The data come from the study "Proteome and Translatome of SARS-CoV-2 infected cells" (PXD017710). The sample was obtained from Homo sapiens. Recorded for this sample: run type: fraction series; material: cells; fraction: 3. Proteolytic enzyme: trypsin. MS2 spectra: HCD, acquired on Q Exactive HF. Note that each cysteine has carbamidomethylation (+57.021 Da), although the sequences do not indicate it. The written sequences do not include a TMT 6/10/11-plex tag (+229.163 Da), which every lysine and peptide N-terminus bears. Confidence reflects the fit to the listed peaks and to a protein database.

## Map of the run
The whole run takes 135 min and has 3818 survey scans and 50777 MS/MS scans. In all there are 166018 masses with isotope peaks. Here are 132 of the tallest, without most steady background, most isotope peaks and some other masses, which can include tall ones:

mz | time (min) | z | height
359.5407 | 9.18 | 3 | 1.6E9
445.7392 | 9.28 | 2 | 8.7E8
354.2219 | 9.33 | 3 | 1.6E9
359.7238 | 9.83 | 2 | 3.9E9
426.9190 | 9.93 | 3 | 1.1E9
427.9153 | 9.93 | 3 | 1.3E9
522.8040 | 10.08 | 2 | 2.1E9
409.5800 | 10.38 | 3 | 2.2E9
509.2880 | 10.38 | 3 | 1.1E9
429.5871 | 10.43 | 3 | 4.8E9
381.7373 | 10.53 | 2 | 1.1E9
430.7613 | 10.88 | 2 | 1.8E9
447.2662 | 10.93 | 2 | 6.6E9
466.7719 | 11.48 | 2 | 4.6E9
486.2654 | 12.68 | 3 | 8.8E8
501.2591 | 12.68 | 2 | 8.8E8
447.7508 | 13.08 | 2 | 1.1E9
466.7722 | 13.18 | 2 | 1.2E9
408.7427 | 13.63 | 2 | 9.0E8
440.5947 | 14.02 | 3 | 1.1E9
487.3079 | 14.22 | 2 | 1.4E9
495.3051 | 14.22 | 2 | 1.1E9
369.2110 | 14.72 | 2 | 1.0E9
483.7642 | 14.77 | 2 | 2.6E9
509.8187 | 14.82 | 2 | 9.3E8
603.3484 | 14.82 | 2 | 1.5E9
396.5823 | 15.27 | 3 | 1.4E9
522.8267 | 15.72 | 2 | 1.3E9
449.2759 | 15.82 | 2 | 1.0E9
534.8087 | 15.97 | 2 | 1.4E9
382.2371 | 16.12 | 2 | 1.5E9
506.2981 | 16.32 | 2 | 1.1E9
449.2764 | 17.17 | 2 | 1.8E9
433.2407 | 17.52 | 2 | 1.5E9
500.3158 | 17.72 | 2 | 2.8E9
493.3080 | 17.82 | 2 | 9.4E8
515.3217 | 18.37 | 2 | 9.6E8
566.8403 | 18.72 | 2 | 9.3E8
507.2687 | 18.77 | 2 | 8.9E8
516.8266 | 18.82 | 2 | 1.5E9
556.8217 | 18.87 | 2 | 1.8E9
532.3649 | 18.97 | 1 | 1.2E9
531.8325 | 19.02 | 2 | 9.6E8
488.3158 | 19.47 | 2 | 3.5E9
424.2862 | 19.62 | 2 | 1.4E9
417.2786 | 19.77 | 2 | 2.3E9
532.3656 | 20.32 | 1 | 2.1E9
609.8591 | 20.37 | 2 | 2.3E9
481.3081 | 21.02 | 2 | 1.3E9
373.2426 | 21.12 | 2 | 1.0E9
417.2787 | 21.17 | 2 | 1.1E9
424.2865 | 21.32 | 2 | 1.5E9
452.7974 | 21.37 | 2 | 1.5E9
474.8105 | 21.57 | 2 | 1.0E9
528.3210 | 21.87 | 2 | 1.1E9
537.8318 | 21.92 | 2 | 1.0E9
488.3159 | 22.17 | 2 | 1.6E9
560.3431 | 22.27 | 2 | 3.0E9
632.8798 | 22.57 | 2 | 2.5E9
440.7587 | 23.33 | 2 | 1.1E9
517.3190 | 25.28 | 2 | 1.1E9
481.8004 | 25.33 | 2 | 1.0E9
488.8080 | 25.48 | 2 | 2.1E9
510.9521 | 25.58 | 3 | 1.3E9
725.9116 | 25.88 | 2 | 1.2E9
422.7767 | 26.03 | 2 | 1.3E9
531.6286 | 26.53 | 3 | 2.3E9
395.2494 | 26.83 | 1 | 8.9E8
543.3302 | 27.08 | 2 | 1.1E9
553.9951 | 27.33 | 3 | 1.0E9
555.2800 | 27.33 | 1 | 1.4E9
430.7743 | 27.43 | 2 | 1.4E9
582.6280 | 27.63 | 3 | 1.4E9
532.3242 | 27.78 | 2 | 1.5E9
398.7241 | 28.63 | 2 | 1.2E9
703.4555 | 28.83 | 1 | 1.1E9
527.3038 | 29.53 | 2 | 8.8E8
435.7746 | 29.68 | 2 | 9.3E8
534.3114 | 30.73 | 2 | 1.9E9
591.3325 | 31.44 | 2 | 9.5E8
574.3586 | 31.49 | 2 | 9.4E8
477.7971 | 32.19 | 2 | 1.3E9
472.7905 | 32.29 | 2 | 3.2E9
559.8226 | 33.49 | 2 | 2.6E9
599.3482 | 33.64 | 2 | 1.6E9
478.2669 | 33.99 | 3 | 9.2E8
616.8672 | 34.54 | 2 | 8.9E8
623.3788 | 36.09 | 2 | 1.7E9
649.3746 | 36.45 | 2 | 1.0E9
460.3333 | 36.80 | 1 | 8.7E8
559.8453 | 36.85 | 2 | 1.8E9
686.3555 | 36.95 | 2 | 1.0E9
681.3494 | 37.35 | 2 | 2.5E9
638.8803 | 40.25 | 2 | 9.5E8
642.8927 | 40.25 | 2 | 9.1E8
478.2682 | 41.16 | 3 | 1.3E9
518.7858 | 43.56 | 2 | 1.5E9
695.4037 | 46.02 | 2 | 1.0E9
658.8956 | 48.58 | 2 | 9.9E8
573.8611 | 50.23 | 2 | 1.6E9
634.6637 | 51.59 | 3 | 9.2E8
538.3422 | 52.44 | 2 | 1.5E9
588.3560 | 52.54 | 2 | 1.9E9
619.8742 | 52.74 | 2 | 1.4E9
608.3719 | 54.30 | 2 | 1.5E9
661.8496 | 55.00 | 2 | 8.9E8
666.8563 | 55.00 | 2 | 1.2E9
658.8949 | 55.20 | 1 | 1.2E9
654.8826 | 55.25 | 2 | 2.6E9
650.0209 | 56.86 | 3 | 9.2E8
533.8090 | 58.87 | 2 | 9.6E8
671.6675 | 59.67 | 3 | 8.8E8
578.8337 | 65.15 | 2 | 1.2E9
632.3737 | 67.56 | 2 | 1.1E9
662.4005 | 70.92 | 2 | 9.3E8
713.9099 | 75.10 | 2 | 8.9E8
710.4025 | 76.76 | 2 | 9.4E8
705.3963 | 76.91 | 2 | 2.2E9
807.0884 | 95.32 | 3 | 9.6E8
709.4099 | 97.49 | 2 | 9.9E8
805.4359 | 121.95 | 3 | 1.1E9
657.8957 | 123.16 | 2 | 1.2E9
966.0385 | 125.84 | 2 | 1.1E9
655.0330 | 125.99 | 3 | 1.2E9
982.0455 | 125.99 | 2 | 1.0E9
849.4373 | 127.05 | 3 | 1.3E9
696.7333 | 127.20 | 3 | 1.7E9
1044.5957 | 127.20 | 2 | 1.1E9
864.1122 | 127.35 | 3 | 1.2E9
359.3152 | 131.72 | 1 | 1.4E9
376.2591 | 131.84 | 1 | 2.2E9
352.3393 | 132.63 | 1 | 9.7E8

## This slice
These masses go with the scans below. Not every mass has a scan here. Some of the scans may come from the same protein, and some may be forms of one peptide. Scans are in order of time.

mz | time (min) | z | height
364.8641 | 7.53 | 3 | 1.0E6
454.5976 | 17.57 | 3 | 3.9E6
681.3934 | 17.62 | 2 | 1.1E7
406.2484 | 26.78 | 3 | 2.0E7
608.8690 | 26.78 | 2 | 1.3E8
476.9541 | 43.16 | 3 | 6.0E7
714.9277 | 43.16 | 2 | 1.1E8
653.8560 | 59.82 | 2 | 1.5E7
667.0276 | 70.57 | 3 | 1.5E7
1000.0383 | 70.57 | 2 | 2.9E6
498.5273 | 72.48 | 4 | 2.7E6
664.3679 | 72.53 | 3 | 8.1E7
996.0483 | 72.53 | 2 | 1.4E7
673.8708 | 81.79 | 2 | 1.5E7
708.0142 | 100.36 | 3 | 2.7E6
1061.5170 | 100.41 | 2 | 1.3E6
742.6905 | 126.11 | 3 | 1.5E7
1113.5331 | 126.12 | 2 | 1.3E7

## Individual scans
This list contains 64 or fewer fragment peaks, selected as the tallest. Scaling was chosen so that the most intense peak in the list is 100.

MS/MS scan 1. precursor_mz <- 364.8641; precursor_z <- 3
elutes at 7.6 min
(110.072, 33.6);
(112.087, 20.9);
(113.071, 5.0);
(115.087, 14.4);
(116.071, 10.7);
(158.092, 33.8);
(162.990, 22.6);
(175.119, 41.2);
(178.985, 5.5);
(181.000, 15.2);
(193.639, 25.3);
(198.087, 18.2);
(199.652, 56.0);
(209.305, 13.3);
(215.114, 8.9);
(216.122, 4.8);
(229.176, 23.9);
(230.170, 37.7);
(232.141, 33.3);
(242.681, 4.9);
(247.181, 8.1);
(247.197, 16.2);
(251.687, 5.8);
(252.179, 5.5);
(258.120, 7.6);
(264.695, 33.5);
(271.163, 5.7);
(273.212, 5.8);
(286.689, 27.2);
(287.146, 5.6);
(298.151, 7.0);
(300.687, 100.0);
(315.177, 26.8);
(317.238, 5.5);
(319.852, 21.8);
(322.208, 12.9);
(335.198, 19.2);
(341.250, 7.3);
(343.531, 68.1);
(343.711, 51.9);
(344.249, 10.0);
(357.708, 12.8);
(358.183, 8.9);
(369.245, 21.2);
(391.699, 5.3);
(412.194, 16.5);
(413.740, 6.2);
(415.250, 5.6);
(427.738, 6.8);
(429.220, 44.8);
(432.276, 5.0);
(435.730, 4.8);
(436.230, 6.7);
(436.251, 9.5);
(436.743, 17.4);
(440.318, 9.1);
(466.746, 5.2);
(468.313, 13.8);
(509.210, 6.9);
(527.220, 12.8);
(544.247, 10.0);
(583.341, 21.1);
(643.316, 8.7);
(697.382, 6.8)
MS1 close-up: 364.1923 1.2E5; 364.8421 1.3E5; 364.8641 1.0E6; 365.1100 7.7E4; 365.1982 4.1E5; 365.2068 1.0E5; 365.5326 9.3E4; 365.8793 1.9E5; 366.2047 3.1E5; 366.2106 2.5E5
Fragment ions:
imm R-NH3: 112.087
y1-NH3: 158.092
y1: 175.119
b1++: 193.639
y2-NH3: 215.114
whole tag: 230.170
y2: 232.141
b3++: 300.687
y3-CH4SO: 315.177
precursor-CH4SO+++: 343.531
b4++: 357.708
y4-CH4SO: 429.220
b2-NH3: 468.313
y5-CH4SO: 544.247
b3-NH3: 583.341
y6-CH4SO: 643.316
b4-NH3: 697.382
Best hit: RVDNM[+15.9949]GR, probability 99%

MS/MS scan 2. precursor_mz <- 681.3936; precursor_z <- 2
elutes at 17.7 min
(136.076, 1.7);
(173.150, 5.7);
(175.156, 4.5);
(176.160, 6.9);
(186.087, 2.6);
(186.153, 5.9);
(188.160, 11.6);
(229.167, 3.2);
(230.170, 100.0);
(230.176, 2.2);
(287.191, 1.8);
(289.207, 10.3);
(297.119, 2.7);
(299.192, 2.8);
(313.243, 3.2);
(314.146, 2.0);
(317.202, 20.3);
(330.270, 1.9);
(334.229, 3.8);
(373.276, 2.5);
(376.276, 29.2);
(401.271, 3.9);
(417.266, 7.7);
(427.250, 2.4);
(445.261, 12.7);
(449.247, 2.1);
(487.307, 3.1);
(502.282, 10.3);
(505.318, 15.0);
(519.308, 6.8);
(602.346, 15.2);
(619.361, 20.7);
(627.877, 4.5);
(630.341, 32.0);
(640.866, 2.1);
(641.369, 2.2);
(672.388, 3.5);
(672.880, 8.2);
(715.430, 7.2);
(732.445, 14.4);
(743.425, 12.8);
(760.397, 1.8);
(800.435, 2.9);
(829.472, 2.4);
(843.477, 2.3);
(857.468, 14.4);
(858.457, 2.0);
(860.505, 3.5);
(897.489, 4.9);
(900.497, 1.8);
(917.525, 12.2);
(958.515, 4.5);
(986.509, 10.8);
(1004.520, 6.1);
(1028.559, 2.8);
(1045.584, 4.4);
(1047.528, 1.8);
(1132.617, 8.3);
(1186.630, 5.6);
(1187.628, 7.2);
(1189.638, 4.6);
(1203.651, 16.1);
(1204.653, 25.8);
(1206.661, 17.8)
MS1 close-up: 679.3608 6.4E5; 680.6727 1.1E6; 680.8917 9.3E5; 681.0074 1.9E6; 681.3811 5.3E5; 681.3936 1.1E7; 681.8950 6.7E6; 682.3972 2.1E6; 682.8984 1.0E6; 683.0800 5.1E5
Fragment ions:
QG internal: 186.087
whole tag: 230.170
a1: 289.207
QGQ internal: 314.146
b1: 317.202
y1: 376.276
a2: 417.266
b2-H2O: 427.250
b2: 445.261
y2-H2O: 487.307
b3: 502.282
y2: 505.318
a4: 602.346
y3: 619.361
b4: 630.341
precursor-H2O++: 672.388
precursor-NH3++: 672.880
a5: 715.430
y4: 732.445
b5: 743.425
a6: 829.472
y5-NH3: 843.477
b6: 857.468
y5: 860.505
y6-NH3: 900.497
y6: 917.525
a7: 958.515
b7: 986.509
y7-NH3: 1028.559
y7: 1045.584
Best hit: SQGQLNEK, probability 99%

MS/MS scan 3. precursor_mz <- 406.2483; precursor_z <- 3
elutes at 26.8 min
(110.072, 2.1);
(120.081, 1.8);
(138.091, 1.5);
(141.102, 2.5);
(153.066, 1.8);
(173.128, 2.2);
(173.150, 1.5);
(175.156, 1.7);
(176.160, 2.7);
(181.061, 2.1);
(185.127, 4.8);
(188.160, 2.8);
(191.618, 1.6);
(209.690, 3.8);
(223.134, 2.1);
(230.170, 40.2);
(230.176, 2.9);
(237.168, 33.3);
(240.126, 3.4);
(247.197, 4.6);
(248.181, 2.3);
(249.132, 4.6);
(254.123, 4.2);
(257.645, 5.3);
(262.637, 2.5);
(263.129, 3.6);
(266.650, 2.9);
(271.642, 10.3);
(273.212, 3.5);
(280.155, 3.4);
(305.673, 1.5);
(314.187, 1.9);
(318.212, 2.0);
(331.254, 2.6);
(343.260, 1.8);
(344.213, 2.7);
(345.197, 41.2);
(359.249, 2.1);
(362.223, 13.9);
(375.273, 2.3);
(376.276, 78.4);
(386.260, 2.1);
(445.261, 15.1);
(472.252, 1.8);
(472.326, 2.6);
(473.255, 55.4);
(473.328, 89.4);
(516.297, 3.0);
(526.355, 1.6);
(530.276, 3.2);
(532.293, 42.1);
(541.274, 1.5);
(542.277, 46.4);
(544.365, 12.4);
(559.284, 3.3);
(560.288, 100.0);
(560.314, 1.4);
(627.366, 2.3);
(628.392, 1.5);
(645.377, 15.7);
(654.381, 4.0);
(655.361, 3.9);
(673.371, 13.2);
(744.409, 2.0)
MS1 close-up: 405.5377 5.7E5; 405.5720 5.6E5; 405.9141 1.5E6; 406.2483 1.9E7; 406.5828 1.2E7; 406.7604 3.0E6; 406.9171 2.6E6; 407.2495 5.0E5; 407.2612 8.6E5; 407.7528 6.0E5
Fragment ions:
IA internal: 185.127
whole tag: 230.170
y2++: 237.168
b1: 345.197
y1-NH3: 359.249
y1: 376.276
a2: 445.261
b2: 473.255
y2: 473.328
y3-H2O: 526.355
a3: 532.293
b3-H2O: 542.277
y3: 544.365
b3: 560.288
a4: 645.377
b4-H2O: 655.361
b4: 673.371
b5: 744.409
Best hit: DQSIAPK, probability 99%

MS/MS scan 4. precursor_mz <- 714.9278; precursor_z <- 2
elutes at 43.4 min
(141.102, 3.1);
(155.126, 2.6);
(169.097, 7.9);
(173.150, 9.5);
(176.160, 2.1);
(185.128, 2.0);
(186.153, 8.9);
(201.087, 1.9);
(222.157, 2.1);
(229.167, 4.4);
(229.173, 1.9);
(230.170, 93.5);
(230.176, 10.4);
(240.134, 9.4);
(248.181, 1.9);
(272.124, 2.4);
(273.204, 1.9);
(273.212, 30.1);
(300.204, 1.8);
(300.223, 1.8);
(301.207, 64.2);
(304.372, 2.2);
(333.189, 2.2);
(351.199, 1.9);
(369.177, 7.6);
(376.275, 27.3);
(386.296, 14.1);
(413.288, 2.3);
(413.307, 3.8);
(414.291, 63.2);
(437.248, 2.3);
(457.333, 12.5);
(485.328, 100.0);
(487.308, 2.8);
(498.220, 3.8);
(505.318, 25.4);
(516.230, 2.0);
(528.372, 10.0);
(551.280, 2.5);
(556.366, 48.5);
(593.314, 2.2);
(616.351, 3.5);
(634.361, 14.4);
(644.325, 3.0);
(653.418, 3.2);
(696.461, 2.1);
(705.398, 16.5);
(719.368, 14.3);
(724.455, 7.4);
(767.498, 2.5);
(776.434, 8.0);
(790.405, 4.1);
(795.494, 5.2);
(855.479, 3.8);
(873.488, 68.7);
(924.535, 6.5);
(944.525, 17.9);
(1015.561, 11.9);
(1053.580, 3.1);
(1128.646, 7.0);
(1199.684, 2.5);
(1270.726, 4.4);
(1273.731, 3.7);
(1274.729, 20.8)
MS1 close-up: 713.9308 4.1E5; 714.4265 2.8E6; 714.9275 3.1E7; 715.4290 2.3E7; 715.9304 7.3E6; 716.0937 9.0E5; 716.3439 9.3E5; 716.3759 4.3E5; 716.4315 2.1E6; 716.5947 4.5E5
Fragment ions:
AP-CO internal: 141.102
AP internal: 169.097
LA internal: 185.128
AE internal: 201.087
whole tag: 230.170
AAP internal: 240.134
AAE internal: 272.124
a1: 273.212
b1: 301.207
PAAE internal: 369.177
y1: 376.275
a2: 386.296
b2: 414.291
y6++: 437.248
a3: 457.333
b3: 485.328
y2-H2O: 487.308
PAAEE internal: 498.220
y2: 505.318
a4: 528.372
b4: 556.366
y3-H2O: 616.351
y3: 634.361
b5: 653.418
a6: 696.461
y4: 705.398
b6: 724.455
a7: 767.498
y5: 776.434
b7: 795.494
y6-H2O: 855.479
y6: 873.488
b8: 924.535
y7: 944.525
y8: 1015.561
b9: 1053.580
y9: 1128.646
Best hit: ALAAPAAEEK, probability 99%

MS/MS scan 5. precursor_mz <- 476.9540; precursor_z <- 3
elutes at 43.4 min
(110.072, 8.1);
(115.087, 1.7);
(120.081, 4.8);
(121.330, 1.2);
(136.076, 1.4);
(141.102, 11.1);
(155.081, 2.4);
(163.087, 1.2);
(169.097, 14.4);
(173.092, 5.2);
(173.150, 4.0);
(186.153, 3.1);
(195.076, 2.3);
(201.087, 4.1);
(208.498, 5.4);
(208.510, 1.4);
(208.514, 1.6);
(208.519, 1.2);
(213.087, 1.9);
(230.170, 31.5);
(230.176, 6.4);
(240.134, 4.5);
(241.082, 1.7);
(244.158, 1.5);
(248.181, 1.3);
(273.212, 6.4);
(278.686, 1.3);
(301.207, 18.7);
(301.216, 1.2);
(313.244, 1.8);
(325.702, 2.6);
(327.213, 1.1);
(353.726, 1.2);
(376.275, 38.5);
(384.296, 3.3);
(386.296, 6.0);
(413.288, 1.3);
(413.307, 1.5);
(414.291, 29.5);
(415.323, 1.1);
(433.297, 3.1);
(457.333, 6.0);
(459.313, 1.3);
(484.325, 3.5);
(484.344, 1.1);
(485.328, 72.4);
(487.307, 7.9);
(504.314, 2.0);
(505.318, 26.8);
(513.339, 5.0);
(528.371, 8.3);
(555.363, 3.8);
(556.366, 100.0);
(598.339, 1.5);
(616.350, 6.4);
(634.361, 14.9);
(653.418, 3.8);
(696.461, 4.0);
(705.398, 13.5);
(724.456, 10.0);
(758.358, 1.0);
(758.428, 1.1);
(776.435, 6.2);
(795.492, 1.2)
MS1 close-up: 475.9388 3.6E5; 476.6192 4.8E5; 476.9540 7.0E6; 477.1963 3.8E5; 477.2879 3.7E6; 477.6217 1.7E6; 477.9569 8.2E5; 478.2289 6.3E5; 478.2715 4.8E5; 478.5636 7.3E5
The same neutral mass as scan 4, in a different charge state and at about the same time. Recurring here: that scan's b5, b6, b7, y1, y2, y3, y4 and y5.
Fragment ions:
AP-CO internal: 141.102
AP internal: 169.097
AE-CO internal: 173.092
AE internal: 201.087
whole tag: 230.170
AAP internal: 240.134
y2-H2O++: 244.158
a1: 273.212
b1: 301.207
y1: 376.275
a2: 386.296
b2: 414.291
a3: 457.333
b3: 485.328
y2-H2O: 487.307
y2: 505.318
a4: 528.371
b4: 556.366
y3-H2O: 616.350
y3: 634.361
b5: 653.418
a6: 696.461
y4: 705.398
b6: 724.456
y5-H2O: 758.428
y5: 776.435
b7: 795.492
Best hit: ALAAPAAEEK, probability 99%

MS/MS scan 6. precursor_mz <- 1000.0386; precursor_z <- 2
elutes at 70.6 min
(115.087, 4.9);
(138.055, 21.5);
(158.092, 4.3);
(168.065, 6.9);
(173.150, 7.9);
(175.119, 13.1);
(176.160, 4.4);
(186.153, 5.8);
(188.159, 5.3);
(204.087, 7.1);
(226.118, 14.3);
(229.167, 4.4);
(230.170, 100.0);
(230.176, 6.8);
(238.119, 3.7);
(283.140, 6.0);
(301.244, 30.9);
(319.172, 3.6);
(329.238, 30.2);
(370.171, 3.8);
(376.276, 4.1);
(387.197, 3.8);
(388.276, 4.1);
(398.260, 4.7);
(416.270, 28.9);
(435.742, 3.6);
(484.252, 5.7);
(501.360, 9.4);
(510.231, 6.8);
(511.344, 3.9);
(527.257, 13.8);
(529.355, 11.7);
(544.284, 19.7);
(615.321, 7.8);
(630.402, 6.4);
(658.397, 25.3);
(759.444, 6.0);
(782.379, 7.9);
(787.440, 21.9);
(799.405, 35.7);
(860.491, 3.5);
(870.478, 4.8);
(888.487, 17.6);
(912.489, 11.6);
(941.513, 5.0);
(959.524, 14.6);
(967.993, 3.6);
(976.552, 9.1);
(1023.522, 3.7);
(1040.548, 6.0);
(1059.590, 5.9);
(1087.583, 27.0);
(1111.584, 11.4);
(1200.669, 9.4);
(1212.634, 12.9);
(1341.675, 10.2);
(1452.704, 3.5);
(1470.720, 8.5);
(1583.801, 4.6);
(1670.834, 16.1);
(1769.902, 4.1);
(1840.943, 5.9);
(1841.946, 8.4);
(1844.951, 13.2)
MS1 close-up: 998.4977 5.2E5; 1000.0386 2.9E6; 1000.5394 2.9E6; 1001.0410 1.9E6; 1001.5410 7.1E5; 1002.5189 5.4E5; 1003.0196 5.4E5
Fragment ions:
y1-NH3: 158.092
y1: 175.119
PQ internal: 226.118
whole tag: 230.170
PQG internal: 283.140
a1: 301.244
y3: 319.172
b1: 329.238
PQGS internal: 370.171
a2: 388.276
b2-H2O: 398.260
b2: 416.270
a3: 501.360
b3-H2O: 511.344
y5-NH3: 527.257
b3: 529.355
y5: 544.284
y6: 615.321
a4: 630.402
b4: 658.397
a5: 759.444
y8-NH3: 782.379
b5: 787.440
y8: 799.405
a6: 860.491
b6-H2O: 870.478
b6: 888.487
y9: 912.489
b7-H2O: 941.513
b7: 959.524
y10-NH3: 1023.522
y10: 1040.548
a8: 1059.590
b8: 1087.583
y11: 1111.584
b9: 1200.669
y12: 1212.634
y13: 1341.675
y14-H2O: 1452.704
y14: 1470.720
y15: 1583.801
y16: 1670.834
Best hit: VSLEETAQLPSAPQGSR, probability 99%

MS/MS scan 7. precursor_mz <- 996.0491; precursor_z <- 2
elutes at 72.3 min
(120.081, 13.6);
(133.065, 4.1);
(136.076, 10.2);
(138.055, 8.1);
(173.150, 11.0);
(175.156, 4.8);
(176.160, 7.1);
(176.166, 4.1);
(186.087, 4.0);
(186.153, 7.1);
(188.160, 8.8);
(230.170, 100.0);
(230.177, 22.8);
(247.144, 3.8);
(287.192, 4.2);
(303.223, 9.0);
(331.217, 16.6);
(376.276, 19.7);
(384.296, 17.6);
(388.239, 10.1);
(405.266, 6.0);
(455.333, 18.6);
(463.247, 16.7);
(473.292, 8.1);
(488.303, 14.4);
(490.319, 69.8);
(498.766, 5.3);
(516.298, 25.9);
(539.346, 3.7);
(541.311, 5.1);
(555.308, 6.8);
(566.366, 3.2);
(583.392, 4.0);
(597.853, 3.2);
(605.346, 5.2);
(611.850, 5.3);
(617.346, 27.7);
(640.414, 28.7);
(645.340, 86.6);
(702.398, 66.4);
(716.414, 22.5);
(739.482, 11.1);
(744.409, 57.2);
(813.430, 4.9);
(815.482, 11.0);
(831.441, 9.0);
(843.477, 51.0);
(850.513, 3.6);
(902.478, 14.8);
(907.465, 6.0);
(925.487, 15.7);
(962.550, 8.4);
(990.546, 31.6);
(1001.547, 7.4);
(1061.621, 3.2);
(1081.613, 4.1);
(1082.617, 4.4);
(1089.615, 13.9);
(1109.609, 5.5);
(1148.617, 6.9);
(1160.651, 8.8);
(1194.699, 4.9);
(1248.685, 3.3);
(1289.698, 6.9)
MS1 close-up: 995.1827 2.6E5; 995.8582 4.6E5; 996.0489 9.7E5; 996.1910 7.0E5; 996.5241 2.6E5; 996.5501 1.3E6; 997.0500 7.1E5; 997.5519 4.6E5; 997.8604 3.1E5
Fragment ions:
imm F: 120.081
GQ internal: 186.087
whole tag: 230.170
VF internal: 247.144
a1: 303.223
b1: 331.217
y1: 376.276
b2: 388.239
y2-NH3: 473.292
a3: 488.303
y2: 490.319
b3: 516.298
y3: 605.346
a4: 617.346
b4: 645.340
y4: 702.398
a5: 716.414
b5: 744.409
y5-H2O: 813.430
a6: 815.482
y5: 831.441
b6: 843.477
y6: 902.478
a7: 962.550
b7: 990.546
y7: 1001.547
a8: 1061.621
b8: 1089.615
y8: 1148.617
b9: 1160.651
b10: 1289.698
Best hit: TGQEVVFVAEPDNK, probability 99%

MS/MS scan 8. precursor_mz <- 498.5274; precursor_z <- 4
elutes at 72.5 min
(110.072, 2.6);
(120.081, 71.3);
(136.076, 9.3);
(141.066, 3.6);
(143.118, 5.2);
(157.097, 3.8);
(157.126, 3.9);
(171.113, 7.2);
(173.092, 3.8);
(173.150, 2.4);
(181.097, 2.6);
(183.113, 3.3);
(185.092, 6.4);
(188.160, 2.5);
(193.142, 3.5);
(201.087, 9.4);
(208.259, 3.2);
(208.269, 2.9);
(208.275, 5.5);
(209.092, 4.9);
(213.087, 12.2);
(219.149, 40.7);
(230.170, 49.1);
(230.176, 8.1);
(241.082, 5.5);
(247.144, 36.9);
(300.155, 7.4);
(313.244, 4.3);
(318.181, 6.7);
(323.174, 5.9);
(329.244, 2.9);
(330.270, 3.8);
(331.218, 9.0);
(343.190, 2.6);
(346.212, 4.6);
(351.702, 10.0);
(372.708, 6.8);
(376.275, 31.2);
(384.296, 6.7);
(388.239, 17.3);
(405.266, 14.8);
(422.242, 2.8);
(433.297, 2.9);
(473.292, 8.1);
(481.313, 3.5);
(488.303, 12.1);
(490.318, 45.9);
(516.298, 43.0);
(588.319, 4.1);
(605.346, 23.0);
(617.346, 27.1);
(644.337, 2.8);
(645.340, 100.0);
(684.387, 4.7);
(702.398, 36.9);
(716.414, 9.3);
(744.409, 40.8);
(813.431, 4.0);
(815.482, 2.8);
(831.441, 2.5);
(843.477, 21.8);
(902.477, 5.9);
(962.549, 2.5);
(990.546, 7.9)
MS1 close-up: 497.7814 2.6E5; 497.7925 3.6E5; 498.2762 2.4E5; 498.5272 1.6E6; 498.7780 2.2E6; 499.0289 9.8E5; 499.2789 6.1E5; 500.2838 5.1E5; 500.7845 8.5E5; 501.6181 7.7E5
The same neutral mass as scan 7, at another charge and at about the same time. The peaks in common include scan 7's b6, b7, y1, y2, y3, y4, y5 and y6.
Fragment ions:
imm F: 120.081
VA-CO internal: 143.118
VA internal: 171.113
AE-CO internal: 173.092
PD-CO internal: 185.092
AE internal: 201.087
PD internal: 213.087
VF-CO internal: 219.149
whole tag: 230.170
VF internal: 247.144
VAE internal: 300.155
FVA internal: 318.181
b1: 331.218
y4-NH3++: 343.190
VVF internal: 346.212
y4++: 351.702
y1: 376.275
b2: 388.239
y2-NH3: 473.292
a3: 488.303
y2: 490.318
b3: 516.298
y3-NH3: 588.319
y3: 605.346
a4: 617.346
b4: 645.340
y4-H2O: 684.387
y4: 702.398
a5: 716.414
b5: 744.409
y5-H2O: 813.431
a6: 815.482
y5: 831.441
b6: 843.477
y6: 902.477
a7: 962.549
b7: 990.546
Best hit: TGQEVVFVAEPDNK, probability 99%

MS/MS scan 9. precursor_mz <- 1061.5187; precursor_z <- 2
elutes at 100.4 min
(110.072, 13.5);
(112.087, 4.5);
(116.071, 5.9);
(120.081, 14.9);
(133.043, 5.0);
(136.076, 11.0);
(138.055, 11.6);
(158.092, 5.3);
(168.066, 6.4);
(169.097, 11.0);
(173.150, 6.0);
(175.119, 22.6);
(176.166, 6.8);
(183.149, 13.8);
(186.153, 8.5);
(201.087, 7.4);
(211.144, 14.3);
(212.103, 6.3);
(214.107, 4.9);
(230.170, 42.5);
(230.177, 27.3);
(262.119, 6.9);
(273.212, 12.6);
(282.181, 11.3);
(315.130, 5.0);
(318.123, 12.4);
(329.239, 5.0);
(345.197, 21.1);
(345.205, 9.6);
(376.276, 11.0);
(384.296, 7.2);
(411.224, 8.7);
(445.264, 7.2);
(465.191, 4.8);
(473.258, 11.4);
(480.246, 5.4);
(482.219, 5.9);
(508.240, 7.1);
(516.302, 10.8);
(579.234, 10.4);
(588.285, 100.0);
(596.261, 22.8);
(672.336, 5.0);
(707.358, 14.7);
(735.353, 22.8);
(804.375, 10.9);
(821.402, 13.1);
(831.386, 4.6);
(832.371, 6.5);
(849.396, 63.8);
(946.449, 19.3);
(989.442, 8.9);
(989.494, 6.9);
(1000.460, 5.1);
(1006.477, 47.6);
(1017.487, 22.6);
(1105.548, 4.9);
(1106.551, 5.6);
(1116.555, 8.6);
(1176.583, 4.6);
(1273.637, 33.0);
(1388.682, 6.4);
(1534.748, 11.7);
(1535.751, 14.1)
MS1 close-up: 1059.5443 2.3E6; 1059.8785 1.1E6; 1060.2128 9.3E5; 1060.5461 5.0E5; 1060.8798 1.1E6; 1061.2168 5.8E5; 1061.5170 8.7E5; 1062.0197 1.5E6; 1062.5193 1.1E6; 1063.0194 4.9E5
Fragment ions:
imm R-NH3: 112.087
imm F: 120.081
imm C(cam): 133.043
y1-NH3: 158.092
PA internal: 169.097
y1: 175.119
PL-CO internal: 183.149
AE internal: 201.087
PL internal: 211.144
NP internal: 212.103
whole tag: 230.170
FN internal: 262.119
PLA internal: 282.181
AEN internal: 315.130
y2-NH3: 318.123
b1: 345.197
PLAE internal: 411.224
a2: 445.264
y3-NH3: 465.191
b2: 473.258
y3: 482.219
y4-NH3: 579.234
b3: 588.285
y4: 596.261
PLAENF internal: 672.336
a4: 707.358
b4: 735.353
a5: 821.402
b5-H2O: 831.386
b5-NH3: 832.371
b5: 849.396
b6: 946.449
a7: 989.494
b7-NH3: 1000.460
y8: 1006.477
b7: 1017.487
y9: 1105.548
y9 M+1: 1106.551
b8: 1116.555
y10: 1176.583
y11: 1273.637
y13: 1534.748
y13 M+1: 1535.751
Best hit: DQDFNPAVPLAENFCR, probability 99%

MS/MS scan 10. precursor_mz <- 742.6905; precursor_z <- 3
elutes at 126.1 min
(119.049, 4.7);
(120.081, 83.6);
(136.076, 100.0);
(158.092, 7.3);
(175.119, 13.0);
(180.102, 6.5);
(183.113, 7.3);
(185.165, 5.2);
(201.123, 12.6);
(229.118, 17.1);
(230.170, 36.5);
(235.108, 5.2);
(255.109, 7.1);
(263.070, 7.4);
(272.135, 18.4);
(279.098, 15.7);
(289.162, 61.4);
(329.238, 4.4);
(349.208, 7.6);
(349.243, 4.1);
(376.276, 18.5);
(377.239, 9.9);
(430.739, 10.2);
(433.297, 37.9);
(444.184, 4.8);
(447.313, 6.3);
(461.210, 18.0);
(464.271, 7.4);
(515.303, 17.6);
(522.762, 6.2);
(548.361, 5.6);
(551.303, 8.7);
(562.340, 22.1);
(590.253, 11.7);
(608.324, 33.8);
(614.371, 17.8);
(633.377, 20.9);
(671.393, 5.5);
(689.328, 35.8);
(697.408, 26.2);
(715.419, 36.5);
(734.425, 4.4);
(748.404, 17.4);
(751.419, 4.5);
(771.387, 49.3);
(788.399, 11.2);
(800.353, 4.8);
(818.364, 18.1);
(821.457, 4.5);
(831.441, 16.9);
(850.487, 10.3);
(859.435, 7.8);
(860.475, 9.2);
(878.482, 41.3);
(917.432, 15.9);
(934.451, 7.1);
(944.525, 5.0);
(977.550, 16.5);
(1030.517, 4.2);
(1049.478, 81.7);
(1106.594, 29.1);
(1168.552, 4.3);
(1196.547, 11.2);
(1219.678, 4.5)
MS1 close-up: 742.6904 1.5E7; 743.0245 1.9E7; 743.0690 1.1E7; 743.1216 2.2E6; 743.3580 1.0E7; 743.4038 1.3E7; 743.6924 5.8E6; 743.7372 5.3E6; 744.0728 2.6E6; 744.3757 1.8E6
Fragment ions:
imm F: 120.081
imm Y: 136.076
y1-NH3: 158.092
y1: 175.119
VE-CO internal: 201.123
VE internal: 229.118
whole tag: 230.170
y2-NH3: 272.135
YD internal: 279.098
y2: 289.162
a1: 349.243
b1: 377.239
y4-NH3: 444.184
y4: 461.210
b2: 464.271
b3: 551.303
y5: 590.253
b4: 608.324
y6: 689.328
b5: 771.387
y7-H2O: 800.353
y7: 818.364
y8: 917.432
b6: 934.451
y9: 1030.517
b7: 1049.478
a8: 1168.552
b8: 1196.547
Best hit: FSSGYYDFLVEVEGDNR, probability 99%
Probably mixed in: VGEVTYVELLM[+15.9949]DAEGK [z=3] - y1 376.276, y2 433.297, b3 515.303, y3 562.340, b4 614.371, y4 633.377, b5 715.419, y5 748.404, b6 878.482, b7 977.550, b8 1106.594, b9 1219.678

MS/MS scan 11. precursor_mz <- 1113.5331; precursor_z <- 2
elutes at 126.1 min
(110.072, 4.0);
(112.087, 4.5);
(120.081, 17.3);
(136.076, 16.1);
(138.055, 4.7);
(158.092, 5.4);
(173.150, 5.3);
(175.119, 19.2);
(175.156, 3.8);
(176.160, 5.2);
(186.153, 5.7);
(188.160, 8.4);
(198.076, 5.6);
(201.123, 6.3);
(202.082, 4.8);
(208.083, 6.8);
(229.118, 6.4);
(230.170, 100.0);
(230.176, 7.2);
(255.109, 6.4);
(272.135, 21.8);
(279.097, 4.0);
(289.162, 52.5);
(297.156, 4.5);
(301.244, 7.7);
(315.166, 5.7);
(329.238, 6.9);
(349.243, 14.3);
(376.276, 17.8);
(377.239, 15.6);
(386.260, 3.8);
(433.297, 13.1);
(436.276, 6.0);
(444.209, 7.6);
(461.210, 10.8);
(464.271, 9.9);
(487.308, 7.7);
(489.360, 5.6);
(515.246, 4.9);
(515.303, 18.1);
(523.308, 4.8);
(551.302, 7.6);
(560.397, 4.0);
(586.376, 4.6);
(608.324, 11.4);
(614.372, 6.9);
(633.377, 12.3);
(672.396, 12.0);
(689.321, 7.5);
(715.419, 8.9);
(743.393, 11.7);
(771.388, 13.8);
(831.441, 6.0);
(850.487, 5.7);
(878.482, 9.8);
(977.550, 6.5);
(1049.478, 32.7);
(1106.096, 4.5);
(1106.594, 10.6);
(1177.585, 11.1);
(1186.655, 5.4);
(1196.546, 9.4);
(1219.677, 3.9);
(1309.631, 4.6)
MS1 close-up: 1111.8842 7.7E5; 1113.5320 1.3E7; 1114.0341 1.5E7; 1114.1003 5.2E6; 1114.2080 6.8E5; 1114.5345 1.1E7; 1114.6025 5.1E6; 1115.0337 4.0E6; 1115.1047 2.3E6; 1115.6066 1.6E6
The same neutral mass as scan 10, at another charge and at about the same time. The peaks in common include scan 10's b4, b5, b7, b8, y1, y2, y4 and y6.
Fragment ions:
imm R-NH3: 112.087
imm F: 120.081
imm Y: 136.076
y1-NH3: 158.092
y1: 175.119
VE-CO internal: 201.123
VE internal: 229.118
whole tag: 230.170
y2-NH3: 272.135
YD internal: 279.097
y2: 289.162
a1: 349.243
b1: 377.239
a2: 436.276
y4: 461.210
b2: 464.271
a3: 523.308
b3: 551.302
b4: 608.324
y6: 689.321
a5: 743.393
b5: 771.388
b7: 1049.478
y10: 1177.585
b8: 1196.546
b9: 1309.631
Best hit: FSSGYYDFLVEVEGDNR, probability 99%

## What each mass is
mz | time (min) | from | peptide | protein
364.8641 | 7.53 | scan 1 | RVDNM[+15.9949]GR | ITCH
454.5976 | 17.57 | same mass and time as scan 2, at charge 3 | SQGQLNEK | ITCH
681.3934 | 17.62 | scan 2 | SQGQLNEK | ITCH
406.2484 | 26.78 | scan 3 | DQSIAPK | RPN2
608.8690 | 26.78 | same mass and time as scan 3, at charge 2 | DQSIAPK | RPN2
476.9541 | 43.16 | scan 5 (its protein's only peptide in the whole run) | ALAAPAAEEK | SLC7A5 (rests on one peptide)
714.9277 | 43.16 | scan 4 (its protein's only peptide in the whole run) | ALAAPAAEEK | SLC7A5 (rests on one peptide)
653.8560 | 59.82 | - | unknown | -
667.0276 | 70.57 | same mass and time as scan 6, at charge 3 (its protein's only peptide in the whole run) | VSLEETAQLPSAPQGSR | PYM1 (rests on one peptide)
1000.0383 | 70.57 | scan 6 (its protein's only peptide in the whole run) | VSLEETAQLPSAPQGSR | PYM1 (rests on one peptide)
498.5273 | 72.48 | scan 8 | TGQEVVFVAEPDNK | RPN2
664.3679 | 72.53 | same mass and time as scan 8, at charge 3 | TGQEVVFVAEPDNK | RPN2
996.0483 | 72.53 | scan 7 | TGQEVVFVAEPDNK | RPN2
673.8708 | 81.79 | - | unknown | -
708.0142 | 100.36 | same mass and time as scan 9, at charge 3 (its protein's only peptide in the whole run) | DQDFNPAVPLAENFCR | F2 of Bos taurus, a contaminant (rests on one peptide)
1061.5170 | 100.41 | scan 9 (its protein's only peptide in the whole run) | DQDFNPAVPLAENFCR | F2 of Bos taurus, a contaminant (rests on one peptide)
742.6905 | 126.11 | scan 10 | FSSGYYDFLVEVEGDNR | RPN2
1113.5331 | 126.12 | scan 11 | FSSGYYDFLVEVEGDNR | RPN2

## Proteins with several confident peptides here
- Scans 1 and 2: 2 peptides of E3 ubiquitin-protein ligase Itchy homolog (ITCH, Q96J02). These scans cover residues 367-373 and 471-478 of its 903 residues.
- Scans 3, 7, 8, 10 and 11: 3 peptides of Dolichyl-diphosphooligosaccharide--protein glycosyltransferase subunit 2 (RPN2, P04844). These scans cover residues 341-357, 386-392 and 443-456 of its 631 residues.